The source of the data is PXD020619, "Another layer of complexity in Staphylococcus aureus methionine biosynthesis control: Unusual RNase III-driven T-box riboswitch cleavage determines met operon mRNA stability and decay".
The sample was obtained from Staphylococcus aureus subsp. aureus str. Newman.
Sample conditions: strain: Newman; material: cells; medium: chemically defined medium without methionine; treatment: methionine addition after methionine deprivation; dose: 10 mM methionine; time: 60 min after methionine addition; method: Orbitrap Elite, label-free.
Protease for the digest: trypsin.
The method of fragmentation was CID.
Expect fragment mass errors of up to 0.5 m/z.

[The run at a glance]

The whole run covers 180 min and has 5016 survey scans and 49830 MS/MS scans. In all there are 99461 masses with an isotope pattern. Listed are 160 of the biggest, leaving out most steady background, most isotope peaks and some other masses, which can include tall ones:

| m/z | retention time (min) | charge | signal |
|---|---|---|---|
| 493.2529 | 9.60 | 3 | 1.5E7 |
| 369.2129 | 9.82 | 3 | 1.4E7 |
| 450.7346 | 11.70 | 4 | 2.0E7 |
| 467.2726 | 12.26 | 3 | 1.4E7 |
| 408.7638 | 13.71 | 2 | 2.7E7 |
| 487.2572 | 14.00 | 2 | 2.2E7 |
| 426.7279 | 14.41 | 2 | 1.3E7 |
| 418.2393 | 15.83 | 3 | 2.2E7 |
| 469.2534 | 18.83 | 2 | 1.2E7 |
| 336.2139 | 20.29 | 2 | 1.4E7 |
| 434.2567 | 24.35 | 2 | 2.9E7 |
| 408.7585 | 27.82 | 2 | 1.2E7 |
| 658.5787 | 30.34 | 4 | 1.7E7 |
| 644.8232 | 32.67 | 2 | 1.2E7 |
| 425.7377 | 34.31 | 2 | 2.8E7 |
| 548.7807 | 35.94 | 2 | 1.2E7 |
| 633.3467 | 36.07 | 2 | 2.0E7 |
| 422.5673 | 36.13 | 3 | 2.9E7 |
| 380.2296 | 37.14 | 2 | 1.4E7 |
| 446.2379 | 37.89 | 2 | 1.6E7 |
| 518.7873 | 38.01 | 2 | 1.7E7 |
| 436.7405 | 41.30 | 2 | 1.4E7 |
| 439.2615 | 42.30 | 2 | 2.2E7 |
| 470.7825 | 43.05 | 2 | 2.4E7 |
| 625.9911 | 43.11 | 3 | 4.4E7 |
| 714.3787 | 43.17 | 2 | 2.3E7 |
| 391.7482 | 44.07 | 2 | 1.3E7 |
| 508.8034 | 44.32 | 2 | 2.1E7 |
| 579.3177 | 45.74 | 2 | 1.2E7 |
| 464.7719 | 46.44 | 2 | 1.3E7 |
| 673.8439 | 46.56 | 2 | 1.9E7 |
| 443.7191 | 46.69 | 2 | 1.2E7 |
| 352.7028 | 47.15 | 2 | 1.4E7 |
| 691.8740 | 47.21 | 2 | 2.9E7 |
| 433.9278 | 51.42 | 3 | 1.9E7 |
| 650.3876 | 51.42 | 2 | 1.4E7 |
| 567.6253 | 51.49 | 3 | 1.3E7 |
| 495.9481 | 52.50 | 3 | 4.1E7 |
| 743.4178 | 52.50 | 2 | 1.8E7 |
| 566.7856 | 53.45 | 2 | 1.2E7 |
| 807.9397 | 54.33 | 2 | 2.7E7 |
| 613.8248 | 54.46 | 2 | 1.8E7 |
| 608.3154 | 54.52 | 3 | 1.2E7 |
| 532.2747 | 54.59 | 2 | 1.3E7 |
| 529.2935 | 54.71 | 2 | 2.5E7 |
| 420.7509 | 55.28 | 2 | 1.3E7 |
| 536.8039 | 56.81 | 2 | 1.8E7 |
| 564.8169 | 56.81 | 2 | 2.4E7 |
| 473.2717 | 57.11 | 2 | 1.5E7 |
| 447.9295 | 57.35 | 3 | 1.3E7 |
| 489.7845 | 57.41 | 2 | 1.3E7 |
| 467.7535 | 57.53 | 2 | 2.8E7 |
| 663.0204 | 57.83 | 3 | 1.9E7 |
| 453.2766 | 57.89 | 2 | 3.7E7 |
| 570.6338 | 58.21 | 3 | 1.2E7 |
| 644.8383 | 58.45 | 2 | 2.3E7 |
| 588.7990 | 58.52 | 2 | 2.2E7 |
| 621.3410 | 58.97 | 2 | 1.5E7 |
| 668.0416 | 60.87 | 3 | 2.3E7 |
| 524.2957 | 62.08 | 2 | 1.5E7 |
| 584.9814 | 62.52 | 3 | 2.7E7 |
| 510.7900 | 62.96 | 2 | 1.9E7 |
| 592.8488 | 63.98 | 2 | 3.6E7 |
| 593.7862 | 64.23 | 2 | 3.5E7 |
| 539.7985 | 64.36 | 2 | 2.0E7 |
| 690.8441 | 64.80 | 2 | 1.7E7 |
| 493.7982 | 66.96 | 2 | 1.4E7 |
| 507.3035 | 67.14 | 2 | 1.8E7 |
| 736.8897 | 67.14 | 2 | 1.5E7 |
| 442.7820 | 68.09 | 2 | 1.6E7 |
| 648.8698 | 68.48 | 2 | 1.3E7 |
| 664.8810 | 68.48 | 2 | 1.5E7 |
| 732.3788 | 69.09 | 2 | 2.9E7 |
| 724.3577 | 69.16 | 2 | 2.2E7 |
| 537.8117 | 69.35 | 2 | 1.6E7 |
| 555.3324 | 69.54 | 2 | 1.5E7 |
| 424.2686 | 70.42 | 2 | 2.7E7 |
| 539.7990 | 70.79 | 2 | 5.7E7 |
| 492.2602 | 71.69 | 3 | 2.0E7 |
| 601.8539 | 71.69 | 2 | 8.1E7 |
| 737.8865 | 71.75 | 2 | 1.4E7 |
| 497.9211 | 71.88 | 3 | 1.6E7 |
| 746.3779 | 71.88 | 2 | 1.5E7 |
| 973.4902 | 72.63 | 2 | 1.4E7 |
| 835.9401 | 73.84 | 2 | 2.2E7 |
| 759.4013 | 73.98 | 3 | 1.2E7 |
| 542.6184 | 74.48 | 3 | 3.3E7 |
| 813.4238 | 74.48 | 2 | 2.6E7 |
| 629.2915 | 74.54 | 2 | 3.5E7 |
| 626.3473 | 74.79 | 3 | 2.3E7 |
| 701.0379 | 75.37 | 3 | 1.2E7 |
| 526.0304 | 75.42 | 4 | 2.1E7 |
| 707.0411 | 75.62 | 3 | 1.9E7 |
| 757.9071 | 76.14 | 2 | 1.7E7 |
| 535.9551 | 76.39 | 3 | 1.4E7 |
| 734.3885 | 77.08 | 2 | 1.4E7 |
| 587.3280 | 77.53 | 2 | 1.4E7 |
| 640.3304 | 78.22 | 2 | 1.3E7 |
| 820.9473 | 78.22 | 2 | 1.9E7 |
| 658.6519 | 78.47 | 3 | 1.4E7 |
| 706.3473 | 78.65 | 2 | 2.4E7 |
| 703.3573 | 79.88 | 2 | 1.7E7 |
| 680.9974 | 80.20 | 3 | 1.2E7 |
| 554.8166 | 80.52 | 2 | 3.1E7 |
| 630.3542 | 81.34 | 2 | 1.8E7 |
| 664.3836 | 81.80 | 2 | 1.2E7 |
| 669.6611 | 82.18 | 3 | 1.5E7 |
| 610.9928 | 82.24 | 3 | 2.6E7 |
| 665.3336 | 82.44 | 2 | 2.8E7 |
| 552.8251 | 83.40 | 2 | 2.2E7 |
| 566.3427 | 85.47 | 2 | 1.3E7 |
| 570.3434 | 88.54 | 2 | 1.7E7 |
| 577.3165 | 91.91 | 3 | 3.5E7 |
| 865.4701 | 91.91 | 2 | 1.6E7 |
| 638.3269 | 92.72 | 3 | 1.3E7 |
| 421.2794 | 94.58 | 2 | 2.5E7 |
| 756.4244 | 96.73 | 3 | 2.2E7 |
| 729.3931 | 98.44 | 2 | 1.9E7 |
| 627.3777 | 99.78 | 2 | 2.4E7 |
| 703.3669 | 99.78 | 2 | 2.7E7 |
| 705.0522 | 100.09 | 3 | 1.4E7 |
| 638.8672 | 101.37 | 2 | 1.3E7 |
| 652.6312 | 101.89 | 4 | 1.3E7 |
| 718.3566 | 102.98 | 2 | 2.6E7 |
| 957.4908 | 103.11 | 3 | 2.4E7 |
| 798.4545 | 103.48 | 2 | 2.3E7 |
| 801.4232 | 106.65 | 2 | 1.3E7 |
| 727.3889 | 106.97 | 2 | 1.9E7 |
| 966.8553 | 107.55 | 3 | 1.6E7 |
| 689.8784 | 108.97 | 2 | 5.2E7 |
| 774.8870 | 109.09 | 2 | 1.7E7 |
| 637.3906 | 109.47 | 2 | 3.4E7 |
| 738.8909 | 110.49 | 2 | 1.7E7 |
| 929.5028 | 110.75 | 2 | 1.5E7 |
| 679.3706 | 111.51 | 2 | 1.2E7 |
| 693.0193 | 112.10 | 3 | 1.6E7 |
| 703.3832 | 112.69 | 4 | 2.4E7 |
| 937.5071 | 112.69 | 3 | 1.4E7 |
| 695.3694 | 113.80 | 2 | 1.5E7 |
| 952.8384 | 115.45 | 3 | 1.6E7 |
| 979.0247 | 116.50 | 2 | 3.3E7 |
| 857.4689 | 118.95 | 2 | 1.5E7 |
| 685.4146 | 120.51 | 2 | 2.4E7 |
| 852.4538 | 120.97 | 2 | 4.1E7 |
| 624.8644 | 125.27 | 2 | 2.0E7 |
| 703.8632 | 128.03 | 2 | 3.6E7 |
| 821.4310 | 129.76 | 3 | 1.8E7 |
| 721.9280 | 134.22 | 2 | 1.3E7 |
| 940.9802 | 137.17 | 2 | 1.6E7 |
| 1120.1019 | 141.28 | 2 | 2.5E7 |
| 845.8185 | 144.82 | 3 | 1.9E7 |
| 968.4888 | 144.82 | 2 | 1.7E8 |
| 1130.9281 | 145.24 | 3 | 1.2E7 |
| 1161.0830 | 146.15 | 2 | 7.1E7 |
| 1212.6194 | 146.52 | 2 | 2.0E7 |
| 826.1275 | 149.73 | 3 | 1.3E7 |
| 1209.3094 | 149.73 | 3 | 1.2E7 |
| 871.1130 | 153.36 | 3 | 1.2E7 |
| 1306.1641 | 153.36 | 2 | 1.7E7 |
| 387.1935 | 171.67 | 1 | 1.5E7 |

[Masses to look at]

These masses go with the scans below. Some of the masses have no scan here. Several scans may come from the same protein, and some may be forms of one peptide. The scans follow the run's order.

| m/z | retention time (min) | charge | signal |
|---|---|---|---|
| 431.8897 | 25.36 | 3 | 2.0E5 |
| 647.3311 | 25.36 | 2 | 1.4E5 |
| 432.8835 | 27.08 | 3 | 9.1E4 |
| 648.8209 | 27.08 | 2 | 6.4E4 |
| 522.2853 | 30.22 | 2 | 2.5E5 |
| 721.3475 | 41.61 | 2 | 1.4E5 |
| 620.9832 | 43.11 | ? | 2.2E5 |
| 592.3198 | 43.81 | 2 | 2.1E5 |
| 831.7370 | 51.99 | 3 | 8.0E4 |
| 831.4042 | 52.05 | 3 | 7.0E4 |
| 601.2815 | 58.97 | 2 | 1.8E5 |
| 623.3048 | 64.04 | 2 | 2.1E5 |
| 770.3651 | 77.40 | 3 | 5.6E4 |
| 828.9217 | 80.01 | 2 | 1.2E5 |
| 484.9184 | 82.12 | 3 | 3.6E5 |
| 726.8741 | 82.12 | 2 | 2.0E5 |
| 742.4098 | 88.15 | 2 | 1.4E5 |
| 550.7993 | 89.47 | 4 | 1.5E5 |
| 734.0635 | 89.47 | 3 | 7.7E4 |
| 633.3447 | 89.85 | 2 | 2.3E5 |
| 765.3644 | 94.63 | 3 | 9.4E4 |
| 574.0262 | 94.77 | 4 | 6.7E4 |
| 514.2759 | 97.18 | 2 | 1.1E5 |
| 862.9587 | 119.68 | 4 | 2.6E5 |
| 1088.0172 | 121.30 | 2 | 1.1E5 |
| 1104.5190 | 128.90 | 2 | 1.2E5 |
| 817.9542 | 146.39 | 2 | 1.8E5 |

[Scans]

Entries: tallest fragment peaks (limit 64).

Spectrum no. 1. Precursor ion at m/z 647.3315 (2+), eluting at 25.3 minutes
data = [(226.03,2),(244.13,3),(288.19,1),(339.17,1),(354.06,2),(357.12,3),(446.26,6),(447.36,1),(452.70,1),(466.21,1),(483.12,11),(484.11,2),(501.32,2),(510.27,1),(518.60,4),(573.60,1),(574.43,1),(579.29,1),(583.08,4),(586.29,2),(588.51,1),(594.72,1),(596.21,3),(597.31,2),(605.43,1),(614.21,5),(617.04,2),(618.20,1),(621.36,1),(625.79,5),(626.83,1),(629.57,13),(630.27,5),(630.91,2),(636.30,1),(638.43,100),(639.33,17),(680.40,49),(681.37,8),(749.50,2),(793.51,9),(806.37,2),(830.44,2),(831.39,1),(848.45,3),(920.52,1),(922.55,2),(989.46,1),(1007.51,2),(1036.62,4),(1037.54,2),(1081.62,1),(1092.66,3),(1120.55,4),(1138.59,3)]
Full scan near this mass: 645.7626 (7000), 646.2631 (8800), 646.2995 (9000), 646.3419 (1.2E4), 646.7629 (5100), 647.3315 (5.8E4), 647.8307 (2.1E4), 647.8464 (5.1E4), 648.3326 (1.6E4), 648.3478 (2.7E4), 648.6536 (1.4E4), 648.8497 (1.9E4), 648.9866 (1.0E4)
Call: EQNELPHGTIR, 99%
Fragment annotation: [(638.43, "parent-H2O++"), (680.40, "y6"), (483.12, "b4-H2O"), (793.51, "y7"), (681.37, "y6 isotope"), (446.26, "y4"), (614.21, "b5"), (583.08, "y10++"), (1036.62, "y9"), (848.45, "b7"), (596.21, "b5-H2O"), (354.06, "b3-H2O"), (501.32, "b4"), (1037.54, "y9 isotope"), (447.36, "y4 isotope")]

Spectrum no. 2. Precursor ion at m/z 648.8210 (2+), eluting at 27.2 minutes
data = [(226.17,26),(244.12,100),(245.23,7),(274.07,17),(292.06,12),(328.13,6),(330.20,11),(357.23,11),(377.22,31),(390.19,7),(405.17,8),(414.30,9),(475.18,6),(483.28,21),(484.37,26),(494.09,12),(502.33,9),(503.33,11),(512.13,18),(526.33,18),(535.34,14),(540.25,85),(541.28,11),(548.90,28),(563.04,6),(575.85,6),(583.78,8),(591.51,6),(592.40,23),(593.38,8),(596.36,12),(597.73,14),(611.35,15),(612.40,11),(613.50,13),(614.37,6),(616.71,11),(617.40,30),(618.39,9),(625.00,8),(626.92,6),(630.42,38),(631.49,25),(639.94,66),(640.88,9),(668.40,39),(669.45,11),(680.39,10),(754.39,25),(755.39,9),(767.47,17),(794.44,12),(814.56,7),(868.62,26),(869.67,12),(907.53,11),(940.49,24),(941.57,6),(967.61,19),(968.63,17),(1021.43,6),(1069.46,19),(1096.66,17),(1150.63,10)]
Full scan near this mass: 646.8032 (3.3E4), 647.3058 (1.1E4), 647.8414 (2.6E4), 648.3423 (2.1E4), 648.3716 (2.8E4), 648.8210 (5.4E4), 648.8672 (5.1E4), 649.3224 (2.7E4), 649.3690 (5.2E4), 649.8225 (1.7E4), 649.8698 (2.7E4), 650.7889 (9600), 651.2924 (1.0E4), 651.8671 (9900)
Call: LNEWHNINEK, 99%
Fragment annotation: [(639.94, "parent-H2O++"), (617.40, "y5"), (754.39, "y6"), (940.49, "y7"), (592.40, "y9++"), (1069.46, "y8"), (526.33, "b4-NH3"), (535.34, "y8++"), (794.44, "b6"), (357.23, "b3"), (907.53, "b7"), (503.33, "y4"), (680.39, "b5"), (1150.63, "b9"), (755.39, "y6 isotope"), (618.39, "y5 isotope"), (390.19, "y3"), (575.85, "b9++"), (941.57, "y7 isotope"), (1021.43, "b8")]

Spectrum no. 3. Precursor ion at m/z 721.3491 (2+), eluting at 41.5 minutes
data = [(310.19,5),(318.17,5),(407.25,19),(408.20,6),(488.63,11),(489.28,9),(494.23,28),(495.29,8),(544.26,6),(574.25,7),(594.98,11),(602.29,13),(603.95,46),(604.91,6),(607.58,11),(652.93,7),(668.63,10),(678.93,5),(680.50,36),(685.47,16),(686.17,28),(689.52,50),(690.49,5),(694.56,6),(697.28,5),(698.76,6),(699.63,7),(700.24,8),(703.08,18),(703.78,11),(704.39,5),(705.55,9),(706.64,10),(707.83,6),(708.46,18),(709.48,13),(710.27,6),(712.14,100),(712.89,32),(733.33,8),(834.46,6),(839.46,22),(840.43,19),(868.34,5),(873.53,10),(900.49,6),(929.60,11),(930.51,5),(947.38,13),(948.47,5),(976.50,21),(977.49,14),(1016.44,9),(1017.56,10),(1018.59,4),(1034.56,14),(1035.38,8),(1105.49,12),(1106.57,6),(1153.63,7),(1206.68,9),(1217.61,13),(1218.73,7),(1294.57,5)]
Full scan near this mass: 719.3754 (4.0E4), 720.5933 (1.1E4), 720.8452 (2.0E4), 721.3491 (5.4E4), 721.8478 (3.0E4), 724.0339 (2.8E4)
Call: AYTEHMTISPYK via the M+1 peak, 90%
Fragment annotation: [(712.14, "parent-H2O++"), (603.95, "y10++"), (494.23, "y4"), (839.46, "y7"), (976.50, "y8"), (407.25, "y3"), (708.46, "y6"), (685.47, "y11++"), (977.49, "y8 isotope"), (1034.56, "b9"), (602.29, "b5"), (947.38, "b8"), (1105.49, "y9"), (594.98, "y10-H2O++"), (1206.68, "y10"), (1016.44, "b9-H2O"), (495.29, "y4 isotope"), (733.33, "b6"), (1035.38, "b9 isotope"), (574.25, "a5"), (1106.57, "y9 isotope"), (544.26, "y9-H2O++"), (834.46, "b7"), (408.20, "y3 isotope"), (310.19, "y2"), (318.17, "b3-H2O"), (948.47, "b8 isotope"), (1294.57, "b11")]

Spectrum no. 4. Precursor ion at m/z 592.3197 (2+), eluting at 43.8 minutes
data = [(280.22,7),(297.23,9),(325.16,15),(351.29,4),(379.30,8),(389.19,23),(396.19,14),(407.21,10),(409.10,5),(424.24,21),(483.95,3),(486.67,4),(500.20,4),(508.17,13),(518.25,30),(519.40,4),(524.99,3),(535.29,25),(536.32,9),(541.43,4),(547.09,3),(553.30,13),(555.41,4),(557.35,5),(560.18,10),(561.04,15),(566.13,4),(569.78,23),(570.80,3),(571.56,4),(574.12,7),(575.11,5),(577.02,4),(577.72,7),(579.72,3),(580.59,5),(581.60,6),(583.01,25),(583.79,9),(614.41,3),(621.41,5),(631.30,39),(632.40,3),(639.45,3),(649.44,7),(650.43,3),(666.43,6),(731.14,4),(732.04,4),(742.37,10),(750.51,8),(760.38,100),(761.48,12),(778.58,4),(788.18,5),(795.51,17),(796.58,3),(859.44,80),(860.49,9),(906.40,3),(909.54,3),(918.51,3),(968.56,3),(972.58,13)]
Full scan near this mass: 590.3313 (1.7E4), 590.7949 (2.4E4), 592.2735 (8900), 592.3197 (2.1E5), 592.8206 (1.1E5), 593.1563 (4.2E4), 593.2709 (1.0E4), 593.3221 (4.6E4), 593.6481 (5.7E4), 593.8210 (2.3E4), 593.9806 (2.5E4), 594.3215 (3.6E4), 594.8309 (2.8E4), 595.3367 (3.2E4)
Call: (cam)-GPIVEIENQK, 70%; another sequence or form, 30%
Fragment annotation: [(760.38, "y6"), (859.44, "y7"), (631.30, "y5"), (518.25, "y4"), (535.29, "b5-H2O or y9++"), (389.19, "y3"), (424.24, "b4"), (795.51, "b7"), (325.16, "b3"), (396.19, "a4"), (553.30, "b5"), (972.58, "y8"), (761.48, "y6 isotope"), (407.21, "b4-NH3"), (742.37, "y6-H2O"), (860.49, "y7 isotope"), (297.23, "a3"), (666.43, "b6"), (500.20, "y4-H2O"), (519.40, "y4 isotope"), (796.58, "b7 isotope"), (909.54, "b8"), (632.40, "y5 isotope")]

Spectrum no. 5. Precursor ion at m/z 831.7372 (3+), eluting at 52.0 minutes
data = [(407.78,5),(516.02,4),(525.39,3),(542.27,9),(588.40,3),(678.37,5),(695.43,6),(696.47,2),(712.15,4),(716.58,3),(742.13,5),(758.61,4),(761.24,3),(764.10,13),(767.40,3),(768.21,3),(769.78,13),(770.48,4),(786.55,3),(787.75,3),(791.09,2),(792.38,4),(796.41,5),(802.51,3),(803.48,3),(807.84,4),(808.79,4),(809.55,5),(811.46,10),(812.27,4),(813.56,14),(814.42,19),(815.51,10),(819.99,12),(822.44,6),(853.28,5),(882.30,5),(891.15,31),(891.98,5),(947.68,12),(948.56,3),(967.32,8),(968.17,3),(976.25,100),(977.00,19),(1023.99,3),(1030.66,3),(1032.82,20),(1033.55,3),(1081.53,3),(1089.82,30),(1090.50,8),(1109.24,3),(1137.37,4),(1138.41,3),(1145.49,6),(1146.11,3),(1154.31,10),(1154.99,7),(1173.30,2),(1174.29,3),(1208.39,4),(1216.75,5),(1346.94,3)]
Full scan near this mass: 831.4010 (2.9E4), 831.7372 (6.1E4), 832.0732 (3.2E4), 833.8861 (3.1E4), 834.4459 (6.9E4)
Call: ANENLGLNPSHEGETDPEKIAEK via the M+1 peak, 98%
Fragment annotation: [(976.25, "y18++"), (891.15, "y16++"), (1089.82, "y20++"), (1032.82, "y19++"), (814.42, "y7"), (764.10, "y21-H2O+++ or y21-NH3+++"), (769.78, "y21+++"), (947.68, "y17++"), (815.51, "y7 isotope"), (1154.31, "y21++"), (542.27, "b5"), (695.43, "b7-NH3"), (796.41, "y7-H2O"), (1216.75, "y11"), (1109.24, "b21++"), (588.40, "y5"), (1030.66, "y9"), (696.47, "b7-NH3 isotope")]

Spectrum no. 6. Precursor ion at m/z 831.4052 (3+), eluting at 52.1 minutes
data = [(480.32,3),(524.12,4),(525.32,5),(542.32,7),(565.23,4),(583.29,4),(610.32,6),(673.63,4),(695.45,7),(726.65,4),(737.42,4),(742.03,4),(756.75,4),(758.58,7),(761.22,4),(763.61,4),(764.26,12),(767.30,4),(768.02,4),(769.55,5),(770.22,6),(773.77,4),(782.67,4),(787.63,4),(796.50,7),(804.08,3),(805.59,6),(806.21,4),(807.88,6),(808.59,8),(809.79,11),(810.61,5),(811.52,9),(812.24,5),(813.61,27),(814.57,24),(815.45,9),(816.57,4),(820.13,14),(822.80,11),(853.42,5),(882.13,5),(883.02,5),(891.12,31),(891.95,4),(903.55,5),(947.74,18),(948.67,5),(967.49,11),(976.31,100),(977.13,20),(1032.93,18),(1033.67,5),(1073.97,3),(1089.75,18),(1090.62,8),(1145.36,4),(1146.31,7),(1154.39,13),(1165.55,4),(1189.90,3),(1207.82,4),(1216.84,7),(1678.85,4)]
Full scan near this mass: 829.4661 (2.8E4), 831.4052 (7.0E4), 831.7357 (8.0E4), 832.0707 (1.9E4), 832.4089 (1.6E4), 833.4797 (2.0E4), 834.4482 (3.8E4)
Call: ANENLGLNPSHEGETDPEKIAEK, 99%
Fragment annotation: [(976.31, "y18++"), (891.12, "y16++"), (1089.75, "y20++"), (947.74, "y17++"), (1032.93, "y19++"), (1154.39, "y21++"), (695.45, "b7-NH3"), (542.32, "b5"), (796.50, "y7-H2O"), (1216.84, "y11"), (525.32, "b5-NH3"), (742.03, "y13++"), (673.63, "y12++"), (1678.85, "b16"), (782.67, "b15++")]

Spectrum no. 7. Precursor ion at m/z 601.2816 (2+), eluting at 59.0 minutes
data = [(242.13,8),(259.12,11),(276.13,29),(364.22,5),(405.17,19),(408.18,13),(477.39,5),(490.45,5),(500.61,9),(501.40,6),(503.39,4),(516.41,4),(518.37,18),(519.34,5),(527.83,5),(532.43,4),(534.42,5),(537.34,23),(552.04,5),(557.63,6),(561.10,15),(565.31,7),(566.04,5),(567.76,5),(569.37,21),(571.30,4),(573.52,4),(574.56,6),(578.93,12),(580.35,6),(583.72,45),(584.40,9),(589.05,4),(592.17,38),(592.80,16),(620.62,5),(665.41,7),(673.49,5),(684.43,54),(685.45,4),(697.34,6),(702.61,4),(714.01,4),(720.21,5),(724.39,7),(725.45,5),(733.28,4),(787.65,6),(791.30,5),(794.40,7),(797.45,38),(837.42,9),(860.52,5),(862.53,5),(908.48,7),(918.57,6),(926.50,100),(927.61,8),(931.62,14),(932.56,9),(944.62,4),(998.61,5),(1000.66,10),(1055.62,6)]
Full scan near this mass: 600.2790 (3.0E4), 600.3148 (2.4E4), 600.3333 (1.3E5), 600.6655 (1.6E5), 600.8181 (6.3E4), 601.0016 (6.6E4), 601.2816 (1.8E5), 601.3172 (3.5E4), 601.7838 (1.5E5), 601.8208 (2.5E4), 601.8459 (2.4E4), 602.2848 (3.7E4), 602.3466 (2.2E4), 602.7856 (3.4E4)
Call: FQELFENM(ox)K, 99%
Fragment annotation: [(926.50, "y7"), (684.43, "y5"), (797.45, "y6"), (592.17, "parent-H2O++"), (276.13, "b2"), (537.34, "y4"), (405.17, "b3"), (518.37, "b4"), (408.18, "y3"), (259.12, "b2-NH3"), (927.61, "y7 isotope"), (665.41, "b5"), (794.40, "b6"), (1055.62, "b8"), (527.83, "y8++"), (685.45, "y5 isotope")]

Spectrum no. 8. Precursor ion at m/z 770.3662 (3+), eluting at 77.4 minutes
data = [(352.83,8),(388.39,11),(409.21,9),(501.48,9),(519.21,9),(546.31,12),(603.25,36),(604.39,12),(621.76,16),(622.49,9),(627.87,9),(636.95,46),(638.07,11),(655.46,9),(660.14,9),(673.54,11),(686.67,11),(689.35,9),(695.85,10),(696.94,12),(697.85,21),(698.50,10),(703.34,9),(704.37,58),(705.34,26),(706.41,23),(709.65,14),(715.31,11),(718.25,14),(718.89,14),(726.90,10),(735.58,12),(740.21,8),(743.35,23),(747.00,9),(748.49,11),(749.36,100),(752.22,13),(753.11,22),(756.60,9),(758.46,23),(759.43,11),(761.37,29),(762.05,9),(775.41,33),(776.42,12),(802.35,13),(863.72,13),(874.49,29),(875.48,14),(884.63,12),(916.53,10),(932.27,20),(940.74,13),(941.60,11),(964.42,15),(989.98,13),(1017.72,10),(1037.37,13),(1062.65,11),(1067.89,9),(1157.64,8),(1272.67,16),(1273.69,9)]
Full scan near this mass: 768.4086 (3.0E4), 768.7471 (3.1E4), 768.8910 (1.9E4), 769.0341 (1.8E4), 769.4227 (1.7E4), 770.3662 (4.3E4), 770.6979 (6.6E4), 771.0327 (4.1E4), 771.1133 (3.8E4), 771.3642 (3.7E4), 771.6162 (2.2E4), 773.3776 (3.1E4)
Call: AFLDHAM(ox)NLGADYVATGHYAR, 99%
Fragment annotation: [(704.37, "y6"), (636.95, "b12++"), (603.25, "y5"), (775.41, "y7"), (874.49, "y8"), (705.34, "y6 isotope"), (932.27, "y17++"), (1272.67, "b12"), (875.48, "y8 isotope"), (718.25, "b13++"), (863.72, "y16++"), (802.35, "b7"), (546.31, "y4"), (604.39, "y5 isotope"), (776.42, "y7 isotope"), (388.39, "y7++"), (916.53, "b8"), (1273.69, "b12 isotope"), (409.21, "y3"), (655.46, "b6"), (352.83, "y6++"), (1157.64, "b11")]

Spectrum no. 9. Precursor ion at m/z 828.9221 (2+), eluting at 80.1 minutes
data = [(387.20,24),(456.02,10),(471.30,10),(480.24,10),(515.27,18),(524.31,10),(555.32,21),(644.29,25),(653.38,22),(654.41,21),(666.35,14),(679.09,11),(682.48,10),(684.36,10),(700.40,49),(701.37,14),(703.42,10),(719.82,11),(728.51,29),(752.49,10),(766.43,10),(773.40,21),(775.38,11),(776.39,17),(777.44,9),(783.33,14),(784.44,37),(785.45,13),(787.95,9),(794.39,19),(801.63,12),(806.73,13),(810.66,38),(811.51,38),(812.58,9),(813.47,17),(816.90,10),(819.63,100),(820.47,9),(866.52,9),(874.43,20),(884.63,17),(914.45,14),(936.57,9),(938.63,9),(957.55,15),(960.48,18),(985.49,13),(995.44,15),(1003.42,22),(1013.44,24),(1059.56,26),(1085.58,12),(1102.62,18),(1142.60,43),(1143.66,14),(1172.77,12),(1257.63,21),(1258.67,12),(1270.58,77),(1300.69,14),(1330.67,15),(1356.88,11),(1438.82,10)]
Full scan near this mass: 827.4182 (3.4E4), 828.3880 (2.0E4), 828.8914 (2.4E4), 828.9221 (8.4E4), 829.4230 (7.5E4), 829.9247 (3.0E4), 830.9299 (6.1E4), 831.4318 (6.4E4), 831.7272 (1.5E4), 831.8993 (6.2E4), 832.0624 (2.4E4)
Call: NLVEVVETEEKPAEA, 99%
Fragment annotation: [(819.63, "parent-H2O++"), (1270.58, "b11"), (1142.60, "b10"), (784.44, "b14++"), (644.29, "y6"), (387.20, "y4"), (1013.44, "b9"), (1003.42, "y9"), (555.32, "b5"), (654.41, "b6"), (773.40, "y7"), (874.43, "y8"), (515.27, "y5"), (1102.62, "y10"), (884.63, "b8"), (995.44, "b9-H2O"), (1330.67, "y12"), (1143.66, "b10 isotope"), (783.33, "b7"), (985.49, "y9-H2O or a9"), (1438.82, "b13"), (766.43, "b7-NH3"), (866.52, "b8-H2O")]

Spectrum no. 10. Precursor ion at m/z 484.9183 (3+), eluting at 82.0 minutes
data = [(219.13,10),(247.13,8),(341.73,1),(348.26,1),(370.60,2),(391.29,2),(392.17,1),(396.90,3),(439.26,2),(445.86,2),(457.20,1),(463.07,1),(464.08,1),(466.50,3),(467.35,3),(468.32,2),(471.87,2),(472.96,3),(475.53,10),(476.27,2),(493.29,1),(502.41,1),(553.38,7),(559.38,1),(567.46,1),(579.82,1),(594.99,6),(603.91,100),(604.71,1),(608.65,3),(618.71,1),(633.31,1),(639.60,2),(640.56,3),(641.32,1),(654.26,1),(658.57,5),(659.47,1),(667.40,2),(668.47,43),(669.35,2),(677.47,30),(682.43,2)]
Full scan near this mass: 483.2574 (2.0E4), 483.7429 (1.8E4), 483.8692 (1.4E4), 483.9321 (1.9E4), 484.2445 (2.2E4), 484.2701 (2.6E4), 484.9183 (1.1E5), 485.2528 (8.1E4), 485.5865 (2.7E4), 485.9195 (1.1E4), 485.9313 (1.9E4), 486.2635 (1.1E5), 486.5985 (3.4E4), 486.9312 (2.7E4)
Call: VFTYFLDEYKK, 99%
Fragment annotation: [(603.91, "y9++"), (668.47, "y10-H2O++"), (677.47, "y10++"), (219.13, "a2"), (247.13, "b2"), (553.38, "y8++"), (658.57, "b5"), (682.43, "y5"), (471.87, "y7++"), (659.47, "b5 isotope")]

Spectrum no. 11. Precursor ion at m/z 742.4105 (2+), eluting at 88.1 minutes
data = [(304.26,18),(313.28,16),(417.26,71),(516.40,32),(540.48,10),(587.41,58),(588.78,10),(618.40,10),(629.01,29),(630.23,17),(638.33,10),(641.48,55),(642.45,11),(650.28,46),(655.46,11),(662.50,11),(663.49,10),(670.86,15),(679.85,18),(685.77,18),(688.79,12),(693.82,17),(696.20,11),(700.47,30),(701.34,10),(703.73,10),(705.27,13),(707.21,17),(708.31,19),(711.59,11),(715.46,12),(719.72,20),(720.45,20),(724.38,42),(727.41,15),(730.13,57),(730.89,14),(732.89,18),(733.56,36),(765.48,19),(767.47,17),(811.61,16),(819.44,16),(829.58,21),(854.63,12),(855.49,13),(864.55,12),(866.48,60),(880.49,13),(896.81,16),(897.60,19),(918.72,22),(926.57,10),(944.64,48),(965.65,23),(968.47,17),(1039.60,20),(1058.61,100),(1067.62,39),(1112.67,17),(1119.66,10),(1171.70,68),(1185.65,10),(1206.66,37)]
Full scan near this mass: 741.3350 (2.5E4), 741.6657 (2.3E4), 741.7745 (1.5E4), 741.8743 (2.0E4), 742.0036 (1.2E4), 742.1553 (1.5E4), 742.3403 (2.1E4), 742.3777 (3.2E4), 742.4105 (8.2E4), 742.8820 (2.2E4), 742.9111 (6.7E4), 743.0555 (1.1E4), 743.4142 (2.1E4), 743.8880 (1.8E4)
Call: LAQINDEIAVIER, 99%
Fragment annotation: [(1058.61, "y9"), (417.26, "y3"), (1171.70, "y10"), (587.41, "y5"), (944.64, "y8"), (650.28, "y11++"), (1067.62, "b10"), (733.56, "parent-H2O++"), (516.40, "y4"), (700.47, "y6"), (829.58, "y7"), (1039.60, "a10"), (897.60, "b8"), (304.26, "y2"), (767.47, "b7-NH3"), (968.47, "b9"), (313.28, "b3"), (880.49, "b8-NH3"), (655.46, "b6"), (540.48, "b5"), (701.34, "y6 isotope"), (638.33, "b6-NH3"), (926.57, "y8-H2O")]

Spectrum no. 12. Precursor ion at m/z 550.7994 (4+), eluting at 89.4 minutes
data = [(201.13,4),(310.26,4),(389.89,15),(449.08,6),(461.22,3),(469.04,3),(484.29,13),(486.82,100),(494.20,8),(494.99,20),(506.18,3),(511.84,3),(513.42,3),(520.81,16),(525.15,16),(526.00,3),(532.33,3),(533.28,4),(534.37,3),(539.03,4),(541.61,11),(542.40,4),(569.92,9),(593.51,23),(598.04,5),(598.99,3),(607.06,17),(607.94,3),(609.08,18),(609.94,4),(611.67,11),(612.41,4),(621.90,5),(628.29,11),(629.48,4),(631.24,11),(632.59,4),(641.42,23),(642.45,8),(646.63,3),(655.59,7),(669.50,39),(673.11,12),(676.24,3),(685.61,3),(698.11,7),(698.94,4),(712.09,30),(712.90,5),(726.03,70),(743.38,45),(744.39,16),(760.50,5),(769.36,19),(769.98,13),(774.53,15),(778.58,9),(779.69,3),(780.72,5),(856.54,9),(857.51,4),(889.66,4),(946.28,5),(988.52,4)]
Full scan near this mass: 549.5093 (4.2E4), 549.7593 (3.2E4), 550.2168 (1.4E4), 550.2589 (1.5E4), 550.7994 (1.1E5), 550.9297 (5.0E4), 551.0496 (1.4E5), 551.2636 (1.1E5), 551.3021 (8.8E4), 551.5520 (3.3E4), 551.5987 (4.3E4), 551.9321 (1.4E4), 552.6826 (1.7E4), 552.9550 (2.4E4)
Call: LRENDDLKDIPIHFAIYK, 99%
Fragment annotation: [(486.82, "y12+++"), (743.38, "b6"), (712.09, "b12++"), (593.51, "b15+++"), (641.42, "y5"), (494.99, "y8++"), (609.08, "y10++"), (607.06, "b10++"), (525.15, "y13+++"), (520.81, "b13+++"), (744.39, "b6 isotope"), (389.89, "y6++"), (673.11, "y11++"), (631.24, "b16+++"), (628.29, "b5"), (569.92, "b14+++"), (856.54, "b7"), (778.58, "y6"), (642.45, "y5 isotope"), (494.20, "y4"), (655.59, "b11++"), (946.28, "b16++"), (760.50, "y6-H2O"), (310.26, "y2"), (629.48, "b5 isotope"), (889.66, "b15++"), (988.52, "y8"), (857.51, "b7 isotope"), (513.42, "b4"), (779.69, "y6 isotope")]

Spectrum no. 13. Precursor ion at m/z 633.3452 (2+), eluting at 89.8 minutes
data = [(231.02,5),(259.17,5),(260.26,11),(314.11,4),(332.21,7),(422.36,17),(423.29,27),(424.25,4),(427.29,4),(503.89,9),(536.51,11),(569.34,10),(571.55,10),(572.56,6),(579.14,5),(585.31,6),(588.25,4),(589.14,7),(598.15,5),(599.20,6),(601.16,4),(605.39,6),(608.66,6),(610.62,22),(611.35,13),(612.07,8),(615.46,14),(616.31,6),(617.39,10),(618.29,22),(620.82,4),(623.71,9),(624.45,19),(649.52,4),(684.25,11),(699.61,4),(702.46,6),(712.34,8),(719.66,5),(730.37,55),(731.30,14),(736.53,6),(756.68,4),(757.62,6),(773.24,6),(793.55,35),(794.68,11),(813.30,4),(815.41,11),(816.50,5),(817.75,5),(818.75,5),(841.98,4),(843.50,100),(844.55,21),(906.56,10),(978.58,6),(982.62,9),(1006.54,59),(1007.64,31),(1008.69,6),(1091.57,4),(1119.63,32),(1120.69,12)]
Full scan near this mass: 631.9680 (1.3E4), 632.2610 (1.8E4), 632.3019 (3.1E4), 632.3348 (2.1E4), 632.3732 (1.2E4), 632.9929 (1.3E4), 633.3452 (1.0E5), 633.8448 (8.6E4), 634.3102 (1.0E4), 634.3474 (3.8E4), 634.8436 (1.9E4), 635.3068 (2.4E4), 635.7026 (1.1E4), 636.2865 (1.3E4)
Call: M(ox)E(-h2o)TIGSIIYLK, 90%
Fragment annotation: [(843.50, "b8"), (1006.54, "b9"), (730.37, "b7"), (793.55, "y7"), (1119.63, "b10"), (1007.64, "y9"), (423.29, "y3"), (844.55, "b8 isotope"), (624.45, "parent-H2O++"), (731.30, "b7 isotope"), (1120.69, "b10 isotope"), (260.26, "y2"), (536.51, "y4"), (794.68, "y7 isotope"), (906.56, "y8"), (617.39, "b6"), (712.34, "b7-H2O"), (332.21, "a3"), (702.46, "a7"), (736.53, "y6"), (978.58, "a9"), (1008.69, "y9 isotope"), (599.20, "b6-H2O"), (259.17, "b2"), (424.25, "y3 isotope"), (649.52, "y5")]

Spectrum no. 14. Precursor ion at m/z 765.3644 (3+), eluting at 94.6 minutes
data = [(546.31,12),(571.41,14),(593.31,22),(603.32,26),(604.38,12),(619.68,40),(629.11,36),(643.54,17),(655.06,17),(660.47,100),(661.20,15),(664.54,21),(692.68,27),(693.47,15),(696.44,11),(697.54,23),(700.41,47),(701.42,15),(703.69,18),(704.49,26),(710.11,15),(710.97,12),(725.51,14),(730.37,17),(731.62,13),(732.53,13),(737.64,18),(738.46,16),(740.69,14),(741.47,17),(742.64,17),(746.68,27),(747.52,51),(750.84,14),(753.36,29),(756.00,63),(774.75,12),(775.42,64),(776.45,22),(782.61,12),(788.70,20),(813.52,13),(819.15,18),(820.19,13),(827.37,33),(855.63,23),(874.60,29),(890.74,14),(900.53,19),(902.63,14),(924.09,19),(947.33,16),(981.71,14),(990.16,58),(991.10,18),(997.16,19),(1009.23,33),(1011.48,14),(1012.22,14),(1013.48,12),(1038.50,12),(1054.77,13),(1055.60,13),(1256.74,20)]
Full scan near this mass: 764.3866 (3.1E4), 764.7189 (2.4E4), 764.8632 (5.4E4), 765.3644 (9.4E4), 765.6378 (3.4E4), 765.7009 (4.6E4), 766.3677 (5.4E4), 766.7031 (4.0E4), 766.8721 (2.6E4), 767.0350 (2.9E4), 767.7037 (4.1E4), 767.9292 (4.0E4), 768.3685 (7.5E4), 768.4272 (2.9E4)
Call: AFLDHAMNLGADYVATGHYAR via the M+1 peak, 70%; AFLDHAMN(deam)LGADYVATGHYAR, 25%
The 1 Da shift has two readings: isotope or deamidation.
Fragment annotation, taking the likeliest candidate: [(775.42, "y7"), (629.11, "b12++"), (874.60, "y8"), (603.32, "y5"), (704.49, "y6"), (855.63, "y16++"), (697.54, "y13++"), (776.45, "y7 isotope"), (1256.74, "b12"), (924.09, "y17++"), (900.53, "b8"), (571.41, "b11++"), (981.71, "y18++"), (604.38, "y5 isotope"), (546.31, "y4")]

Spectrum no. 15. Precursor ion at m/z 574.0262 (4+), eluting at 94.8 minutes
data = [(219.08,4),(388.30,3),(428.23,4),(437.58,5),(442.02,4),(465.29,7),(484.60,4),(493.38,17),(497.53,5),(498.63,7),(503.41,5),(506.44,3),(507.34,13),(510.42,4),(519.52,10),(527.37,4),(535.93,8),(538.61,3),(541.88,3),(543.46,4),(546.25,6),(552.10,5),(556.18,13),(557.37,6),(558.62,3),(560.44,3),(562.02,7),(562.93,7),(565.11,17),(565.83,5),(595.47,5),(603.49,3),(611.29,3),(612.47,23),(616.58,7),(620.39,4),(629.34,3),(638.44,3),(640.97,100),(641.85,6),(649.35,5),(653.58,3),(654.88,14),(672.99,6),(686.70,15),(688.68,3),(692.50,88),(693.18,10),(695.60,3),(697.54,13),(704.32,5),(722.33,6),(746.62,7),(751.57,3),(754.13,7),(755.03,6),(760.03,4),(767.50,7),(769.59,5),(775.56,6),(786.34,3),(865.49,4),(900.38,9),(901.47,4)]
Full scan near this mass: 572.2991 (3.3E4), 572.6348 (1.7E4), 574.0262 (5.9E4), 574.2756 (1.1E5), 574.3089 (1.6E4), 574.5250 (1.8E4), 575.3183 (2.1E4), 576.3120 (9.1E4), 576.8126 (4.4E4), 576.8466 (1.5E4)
Against scan 8, the neutral mass is about 16.00 Da lighter. The peaks in common include that scan's y4 and y6. Shifted by that mass: scan 8's b7 to 786.34, b8 to 900.38.
Call: AFLDHAMNLGADYVATGHYAR, 99%
Fragment annotation: [(640.97, "y12++"), (692.50, "y19+++"), (612.47, "y11++"), (654.88, "y18+++"), (556.18, "a5"), (507.34, "b9++"), (697.54, "y13++"), (519.52, "y9++"), (900.38, "b8"), (546.25, "y4"), (704.32, "y6"), (219.08, "b2"), (901.47, "b8 isotope"), (786.34, "b7")]

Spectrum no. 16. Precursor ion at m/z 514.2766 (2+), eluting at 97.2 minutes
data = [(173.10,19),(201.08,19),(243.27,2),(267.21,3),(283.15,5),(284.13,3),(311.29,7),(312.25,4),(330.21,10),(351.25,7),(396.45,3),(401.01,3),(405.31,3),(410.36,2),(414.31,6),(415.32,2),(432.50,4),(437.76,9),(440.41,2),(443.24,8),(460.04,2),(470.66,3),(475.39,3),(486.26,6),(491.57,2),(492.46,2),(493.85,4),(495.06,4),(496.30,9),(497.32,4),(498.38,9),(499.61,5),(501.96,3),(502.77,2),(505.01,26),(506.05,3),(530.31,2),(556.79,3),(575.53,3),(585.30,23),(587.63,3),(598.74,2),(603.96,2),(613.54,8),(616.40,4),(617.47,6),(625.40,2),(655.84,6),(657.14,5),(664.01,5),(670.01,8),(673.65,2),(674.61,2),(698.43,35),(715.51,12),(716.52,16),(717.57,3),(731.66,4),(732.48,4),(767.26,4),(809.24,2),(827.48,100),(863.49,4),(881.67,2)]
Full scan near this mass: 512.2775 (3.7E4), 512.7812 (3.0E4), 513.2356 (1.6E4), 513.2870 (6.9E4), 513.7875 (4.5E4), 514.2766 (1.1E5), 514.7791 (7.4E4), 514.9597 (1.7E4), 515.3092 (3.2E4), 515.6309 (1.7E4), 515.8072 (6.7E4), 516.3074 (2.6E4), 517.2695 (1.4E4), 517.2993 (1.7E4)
Call: SLELSFGFK, 99%
Fragment annotation: [(827.48, "y7"), (698.43, "y6"), (585.30, "y5"), (173.10, "a2"), (201.08, "b2"), (716.52, "b7-H2O"), (330.21, "b3"), (498.38, "y4"), (443.24, "b4"), (351.25, "y3"), (863.49, "b8-H2O"), (717.57, "b7-H2O isotope"), (530.31, "b5")]

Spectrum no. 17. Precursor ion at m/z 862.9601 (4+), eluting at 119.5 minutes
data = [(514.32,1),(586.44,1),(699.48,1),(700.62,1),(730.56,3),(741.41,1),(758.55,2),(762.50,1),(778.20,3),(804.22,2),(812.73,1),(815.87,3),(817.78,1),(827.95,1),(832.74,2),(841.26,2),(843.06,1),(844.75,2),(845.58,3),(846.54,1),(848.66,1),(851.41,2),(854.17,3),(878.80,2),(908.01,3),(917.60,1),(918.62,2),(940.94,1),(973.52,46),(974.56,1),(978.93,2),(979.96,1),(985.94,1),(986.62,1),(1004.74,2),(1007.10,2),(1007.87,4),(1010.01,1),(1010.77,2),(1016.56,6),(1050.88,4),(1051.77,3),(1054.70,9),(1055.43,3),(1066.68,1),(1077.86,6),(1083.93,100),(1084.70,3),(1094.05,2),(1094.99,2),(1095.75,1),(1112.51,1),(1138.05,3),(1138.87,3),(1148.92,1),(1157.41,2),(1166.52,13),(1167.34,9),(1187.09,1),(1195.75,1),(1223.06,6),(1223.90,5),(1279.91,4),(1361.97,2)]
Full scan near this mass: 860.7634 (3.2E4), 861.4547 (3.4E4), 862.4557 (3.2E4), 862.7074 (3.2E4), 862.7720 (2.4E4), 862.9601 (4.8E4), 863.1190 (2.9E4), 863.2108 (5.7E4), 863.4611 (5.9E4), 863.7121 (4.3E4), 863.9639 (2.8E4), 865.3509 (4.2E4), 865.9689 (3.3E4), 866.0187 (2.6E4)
Call: none found

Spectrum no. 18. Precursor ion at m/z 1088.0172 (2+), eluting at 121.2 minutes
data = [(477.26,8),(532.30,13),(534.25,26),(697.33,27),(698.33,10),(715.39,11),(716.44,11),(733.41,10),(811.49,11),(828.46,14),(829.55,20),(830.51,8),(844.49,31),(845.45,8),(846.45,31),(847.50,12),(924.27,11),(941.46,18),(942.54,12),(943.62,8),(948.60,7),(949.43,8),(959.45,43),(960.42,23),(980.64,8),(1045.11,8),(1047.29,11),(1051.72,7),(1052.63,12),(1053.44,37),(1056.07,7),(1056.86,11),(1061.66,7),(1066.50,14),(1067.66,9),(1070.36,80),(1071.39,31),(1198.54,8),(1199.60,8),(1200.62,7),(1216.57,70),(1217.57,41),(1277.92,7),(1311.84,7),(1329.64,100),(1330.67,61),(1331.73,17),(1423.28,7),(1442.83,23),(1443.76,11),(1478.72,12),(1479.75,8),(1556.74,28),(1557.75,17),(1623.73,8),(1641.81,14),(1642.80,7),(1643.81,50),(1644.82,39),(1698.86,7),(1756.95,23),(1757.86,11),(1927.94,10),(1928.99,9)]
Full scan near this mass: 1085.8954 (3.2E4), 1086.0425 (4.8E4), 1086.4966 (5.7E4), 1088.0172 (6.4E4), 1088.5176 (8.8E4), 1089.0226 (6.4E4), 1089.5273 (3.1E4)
Call: SPAYLSNILEQDFYGGGDTK, 99%
Fragment annotation: [(1329.64, "y12"), (1216.57, "y11"), (1330.67, "y12 isotope"), (1643.81, "y15"), (959.45, "y9"), (1217.57, "y11 isotope"), (1644.82, "y15 isotope"), (846.45, "b8"), (844.49, "y8"), (1556.74, "y14"), (697.33, "y7"), (534.25, "y6"), (960.42, "y9 isotope"), (1442.83, "y13"), (1756.95, "y16"), (829.55, "b8-NH3"), (941.46, "y9-H2O or b9-H2O"), (1557.75, "y14 isotope"), (1331.73, "b12"), (828.46, "b8-H2O"), (1641.81, "b14"), (532.30, "b5"), (847.50, "b8 isotope"), (1478.72, "b13"), (715.39, "b7-H2O"), (1443.76, "y13 isotope"), (1757.86, "y16 isotope"), (1927.94, "b18"), (698.33, "y7 isotope"), (733.41, "b7"), (1928.99, "b18 isotope"), (830.51, "b8-NH3 isotope"), (845.45, "y8 isotope"), (1623.73, "b14-H2O"), (477.26, "y5"), (1198.54, "y11-H2O"), (1479.75, "b13 isotope"), (1642.80, "b14 isotope"), (1698.86, "b15")]

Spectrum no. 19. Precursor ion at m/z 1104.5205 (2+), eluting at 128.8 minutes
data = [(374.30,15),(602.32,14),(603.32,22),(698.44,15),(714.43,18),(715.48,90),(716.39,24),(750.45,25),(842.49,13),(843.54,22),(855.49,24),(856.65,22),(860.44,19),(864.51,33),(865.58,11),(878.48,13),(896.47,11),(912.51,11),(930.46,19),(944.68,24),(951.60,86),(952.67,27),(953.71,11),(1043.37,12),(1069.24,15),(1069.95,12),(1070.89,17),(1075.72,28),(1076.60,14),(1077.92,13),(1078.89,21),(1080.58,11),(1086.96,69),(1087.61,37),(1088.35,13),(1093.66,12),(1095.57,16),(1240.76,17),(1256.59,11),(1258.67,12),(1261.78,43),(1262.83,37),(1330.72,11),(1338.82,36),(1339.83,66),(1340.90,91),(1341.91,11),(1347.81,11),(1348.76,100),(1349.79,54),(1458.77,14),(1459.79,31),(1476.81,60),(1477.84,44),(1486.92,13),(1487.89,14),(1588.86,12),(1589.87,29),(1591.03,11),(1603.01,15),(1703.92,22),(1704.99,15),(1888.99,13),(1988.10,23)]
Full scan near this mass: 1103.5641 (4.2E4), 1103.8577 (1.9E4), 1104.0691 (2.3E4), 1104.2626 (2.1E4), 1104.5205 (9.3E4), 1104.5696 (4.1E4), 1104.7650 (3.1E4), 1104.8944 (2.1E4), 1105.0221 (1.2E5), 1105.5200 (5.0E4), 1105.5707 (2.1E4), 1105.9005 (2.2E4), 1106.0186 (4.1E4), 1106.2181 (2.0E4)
Call: QFNDNLQSYFSNFTQAVGK, 99%
Fragment annotation: [(1348.76, "y12"), (715.48, "b6-NH3"), (951.60, "y9"), (1476.81, "y13"), (1349.79, "y12 isotope"), (1477.84, "y13 isotope"), (1261.78, "y11"), (1262.83, "y11 isotope"), (864.51, "y8"), (1459.79, "y13-NH3"), (1589.87, "y14"), (952.67, "y9 isotope"), (750.45, "y7"), (716.39, "b6-NH3 isotope"), (603.32, "y6"), (1703.92, "y15"), (843.54, "b7-NH3 or y15-H2O++"), (930.46, "b8-NH3"), (860.44, "b7"), (714.43, "b6-H2O"), (1095.57, "parent-H2O++"), (374.30, "y4"), (1704.99, "y15 isotope"), (1458.77, "b12 or y13-H2O"), (602.32, "b5-NH3"), (842.49, "b7-H2O"), (1888.99, "b16-NH3"), (1591.03, "y14 isotope"), (1080.58, "y10-H2O"), (865.58, "y8 isotope"), (1330.72, "y12-H2O")]

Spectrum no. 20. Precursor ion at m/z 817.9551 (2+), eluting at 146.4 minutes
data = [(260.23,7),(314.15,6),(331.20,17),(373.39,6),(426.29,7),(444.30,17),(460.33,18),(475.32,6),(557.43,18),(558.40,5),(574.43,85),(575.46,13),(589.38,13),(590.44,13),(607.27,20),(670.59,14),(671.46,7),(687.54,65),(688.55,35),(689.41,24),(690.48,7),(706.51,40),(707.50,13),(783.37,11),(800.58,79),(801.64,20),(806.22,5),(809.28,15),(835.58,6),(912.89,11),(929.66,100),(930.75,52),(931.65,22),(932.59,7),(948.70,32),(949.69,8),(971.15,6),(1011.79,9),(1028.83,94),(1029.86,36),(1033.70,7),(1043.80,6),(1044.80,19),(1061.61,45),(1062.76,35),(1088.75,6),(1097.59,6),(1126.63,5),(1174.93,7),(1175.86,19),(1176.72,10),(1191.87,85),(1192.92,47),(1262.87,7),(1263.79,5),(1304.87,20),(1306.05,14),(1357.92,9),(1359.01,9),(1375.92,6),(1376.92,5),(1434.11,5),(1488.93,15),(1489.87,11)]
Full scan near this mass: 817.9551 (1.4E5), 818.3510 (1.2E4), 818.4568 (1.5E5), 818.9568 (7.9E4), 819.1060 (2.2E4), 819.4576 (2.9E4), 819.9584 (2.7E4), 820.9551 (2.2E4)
Call: NSELYVELINSILK, 99%
Fragment annotation: [(929.66, "y8"), (1028.83, "y9"), (1191.87, "y10"), (574.43, "y5"), (800.58, "y7"), (687.54, "y6"), (930.75, "y8 isotope"), (1192.92, "y10 isotope"), (1061.61, "b9"), (706.51, "b6"), (1029.86, "y9 isotope"), (1062.76, "b9 isotope"), (688.55, "y6 isotope"), (948.70, "b8"), (1304.87, "y11"), (801.64, "y7 isotope"), (607.27, "b5"), (557.43, "y5-NH3"), (460.33, "y4"), (331.20, "b3"), (444.30, "b4"), (1488.93, "b13"), (809.28, "parent-H2O++"), (1306.05, "y11 isotope"), (670.59, "y6-NH3"), (707.50, "b6 isotope"), (590.44, "b5-NH3"), (575.46, "y5 isotope"), (589.38, "b5-H2O"), (1489.87, "b13 isotope"), (1357.92, "b12-H2O"), (1011.79, "y9-NH3"), (1359.01, "b12-H2O isotope"), (949.69, "b8 isotope"), (671.46, "y6-NH3 isotope"), (426.29, "b4-H2O"), (260.23, "y2"), (1033.70, "a9"), (1262.87, "b11"), (1375.92, "b12"), (373.39, "y3"), (835.58, "b7"), (314.15, "b3-NH3"), (1263.79, "b11 isotope"), (1376.92, "b12 isotope"), (558.40, "y5-NH3 isotope")]

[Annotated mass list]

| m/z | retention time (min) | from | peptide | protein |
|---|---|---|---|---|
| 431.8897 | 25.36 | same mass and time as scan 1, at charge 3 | EQNELPHGTIR | Probable succinyl-diaminopimelate desuccinylase (A0A0H3K9H0) |
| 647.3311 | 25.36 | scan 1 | EQNELPHGTIR | Probable succinyl-diaminopimelate desuccinylase (A0A0H3K9H0) |
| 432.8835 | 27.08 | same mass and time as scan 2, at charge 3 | LNEWHNINEK | camS |
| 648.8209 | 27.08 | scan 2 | LNEWHNINEK | camS |
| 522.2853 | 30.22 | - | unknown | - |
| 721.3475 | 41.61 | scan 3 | AYTEHMTISPYK via the M+1 peak | Allophanate hydrolase subunit 2 (A0A0H3KF20) |
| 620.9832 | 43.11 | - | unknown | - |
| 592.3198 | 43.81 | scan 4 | (cam)-GPIVEIENQK (uncertain) | Uncharacterized protein (A0A0H3KJ09), if the peptide is right |
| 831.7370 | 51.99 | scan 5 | ANENLGLNPSHEGETDPEKIAEK via the M+1 peak | camS |
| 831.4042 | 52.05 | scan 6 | ANENLGLNPSHEGETDPEKIAEK | camS |
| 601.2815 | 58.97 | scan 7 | FQELFENM(ox)K | Uncharacterized protein (A0A0H3KJ09) |
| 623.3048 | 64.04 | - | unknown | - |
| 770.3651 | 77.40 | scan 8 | AFLDHAM(ox)NLGADYVATGHYAR | mnmA |
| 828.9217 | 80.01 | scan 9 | NLVEVVETEEKPAEA | Uncharacterized protein (A0A0H3K9A5) |
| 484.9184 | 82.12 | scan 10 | VFTYFLDEYKK | mnmA |
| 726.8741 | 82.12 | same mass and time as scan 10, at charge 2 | VFTYFLDEYKK | mnmA |
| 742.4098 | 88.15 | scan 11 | LAQINDEIAVIER | Uncharacterized protein (A0A0H3K8S8) |
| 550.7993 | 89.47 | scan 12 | LRENDDLKDIPIHFAIYK | camS |
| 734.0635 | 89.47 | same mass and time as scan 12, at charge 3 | LRENDDLKDIPIHFAIYK | camS |
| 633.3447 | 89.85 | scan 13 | M(ox)E(-h2o)TIGSIIYLK | Uncharacterized protein (A0A0H3KJ09) |
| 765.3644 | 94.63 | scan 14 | AFLDHAMNLGADYVATGHYAR via the M+1 peak (uncertain) | mnmA |
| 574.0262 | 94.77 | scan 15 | AFLDHAMNLGADYVATGHYAR | mnmA |
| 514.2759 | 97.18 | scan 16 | SLELSFGFK | Uncharacterized protein (A0A0H3K9A5) |
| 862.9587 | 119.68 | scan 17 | unknown | - |
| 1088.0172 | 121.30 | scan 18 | SPAYLSNILEQDFYGGGDTK | camS |
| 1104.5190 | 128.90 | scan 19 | QFNDNLQSYFSNFTQAVGK | camS |
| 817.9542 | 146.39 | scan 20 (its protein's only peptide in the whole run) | NSELYVELINSILK | Uncharacterized protein (A0A0H3KF72) (rests on one peptide) |

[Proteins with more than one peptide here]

- Scans 2, 5, 6, 12, 18 and 19: 5 peptides of CamS sex pheromone cAM373 (camS, A0A0H3KHJ9). These scans cover residues 138-180, 232-249, 274-283 and 305-323 of its 399 residues.
- Scans 7 and 13: 2 peptides of Uncharacterized protein (NWMN_2484, A0A0H3KJ09). These scans cover residues 1-11 and 75-83 of its 98 residues. Scan 4 may belong here too.
- Scans 8, 10, 14 and 15: 2 peptides of tRNA-specific 2-thiouridylase MnmA (mnmA, A6QHG3). These scans cover residues 82-92 and 110-130 of its 372 residues.
- Scans 9 and 16: 2 peptides of Uncharacterized protein (NWMN_1782, A0A0H3K9A5). These scans cover residues 9-17 and 107-121 of its 121 residues.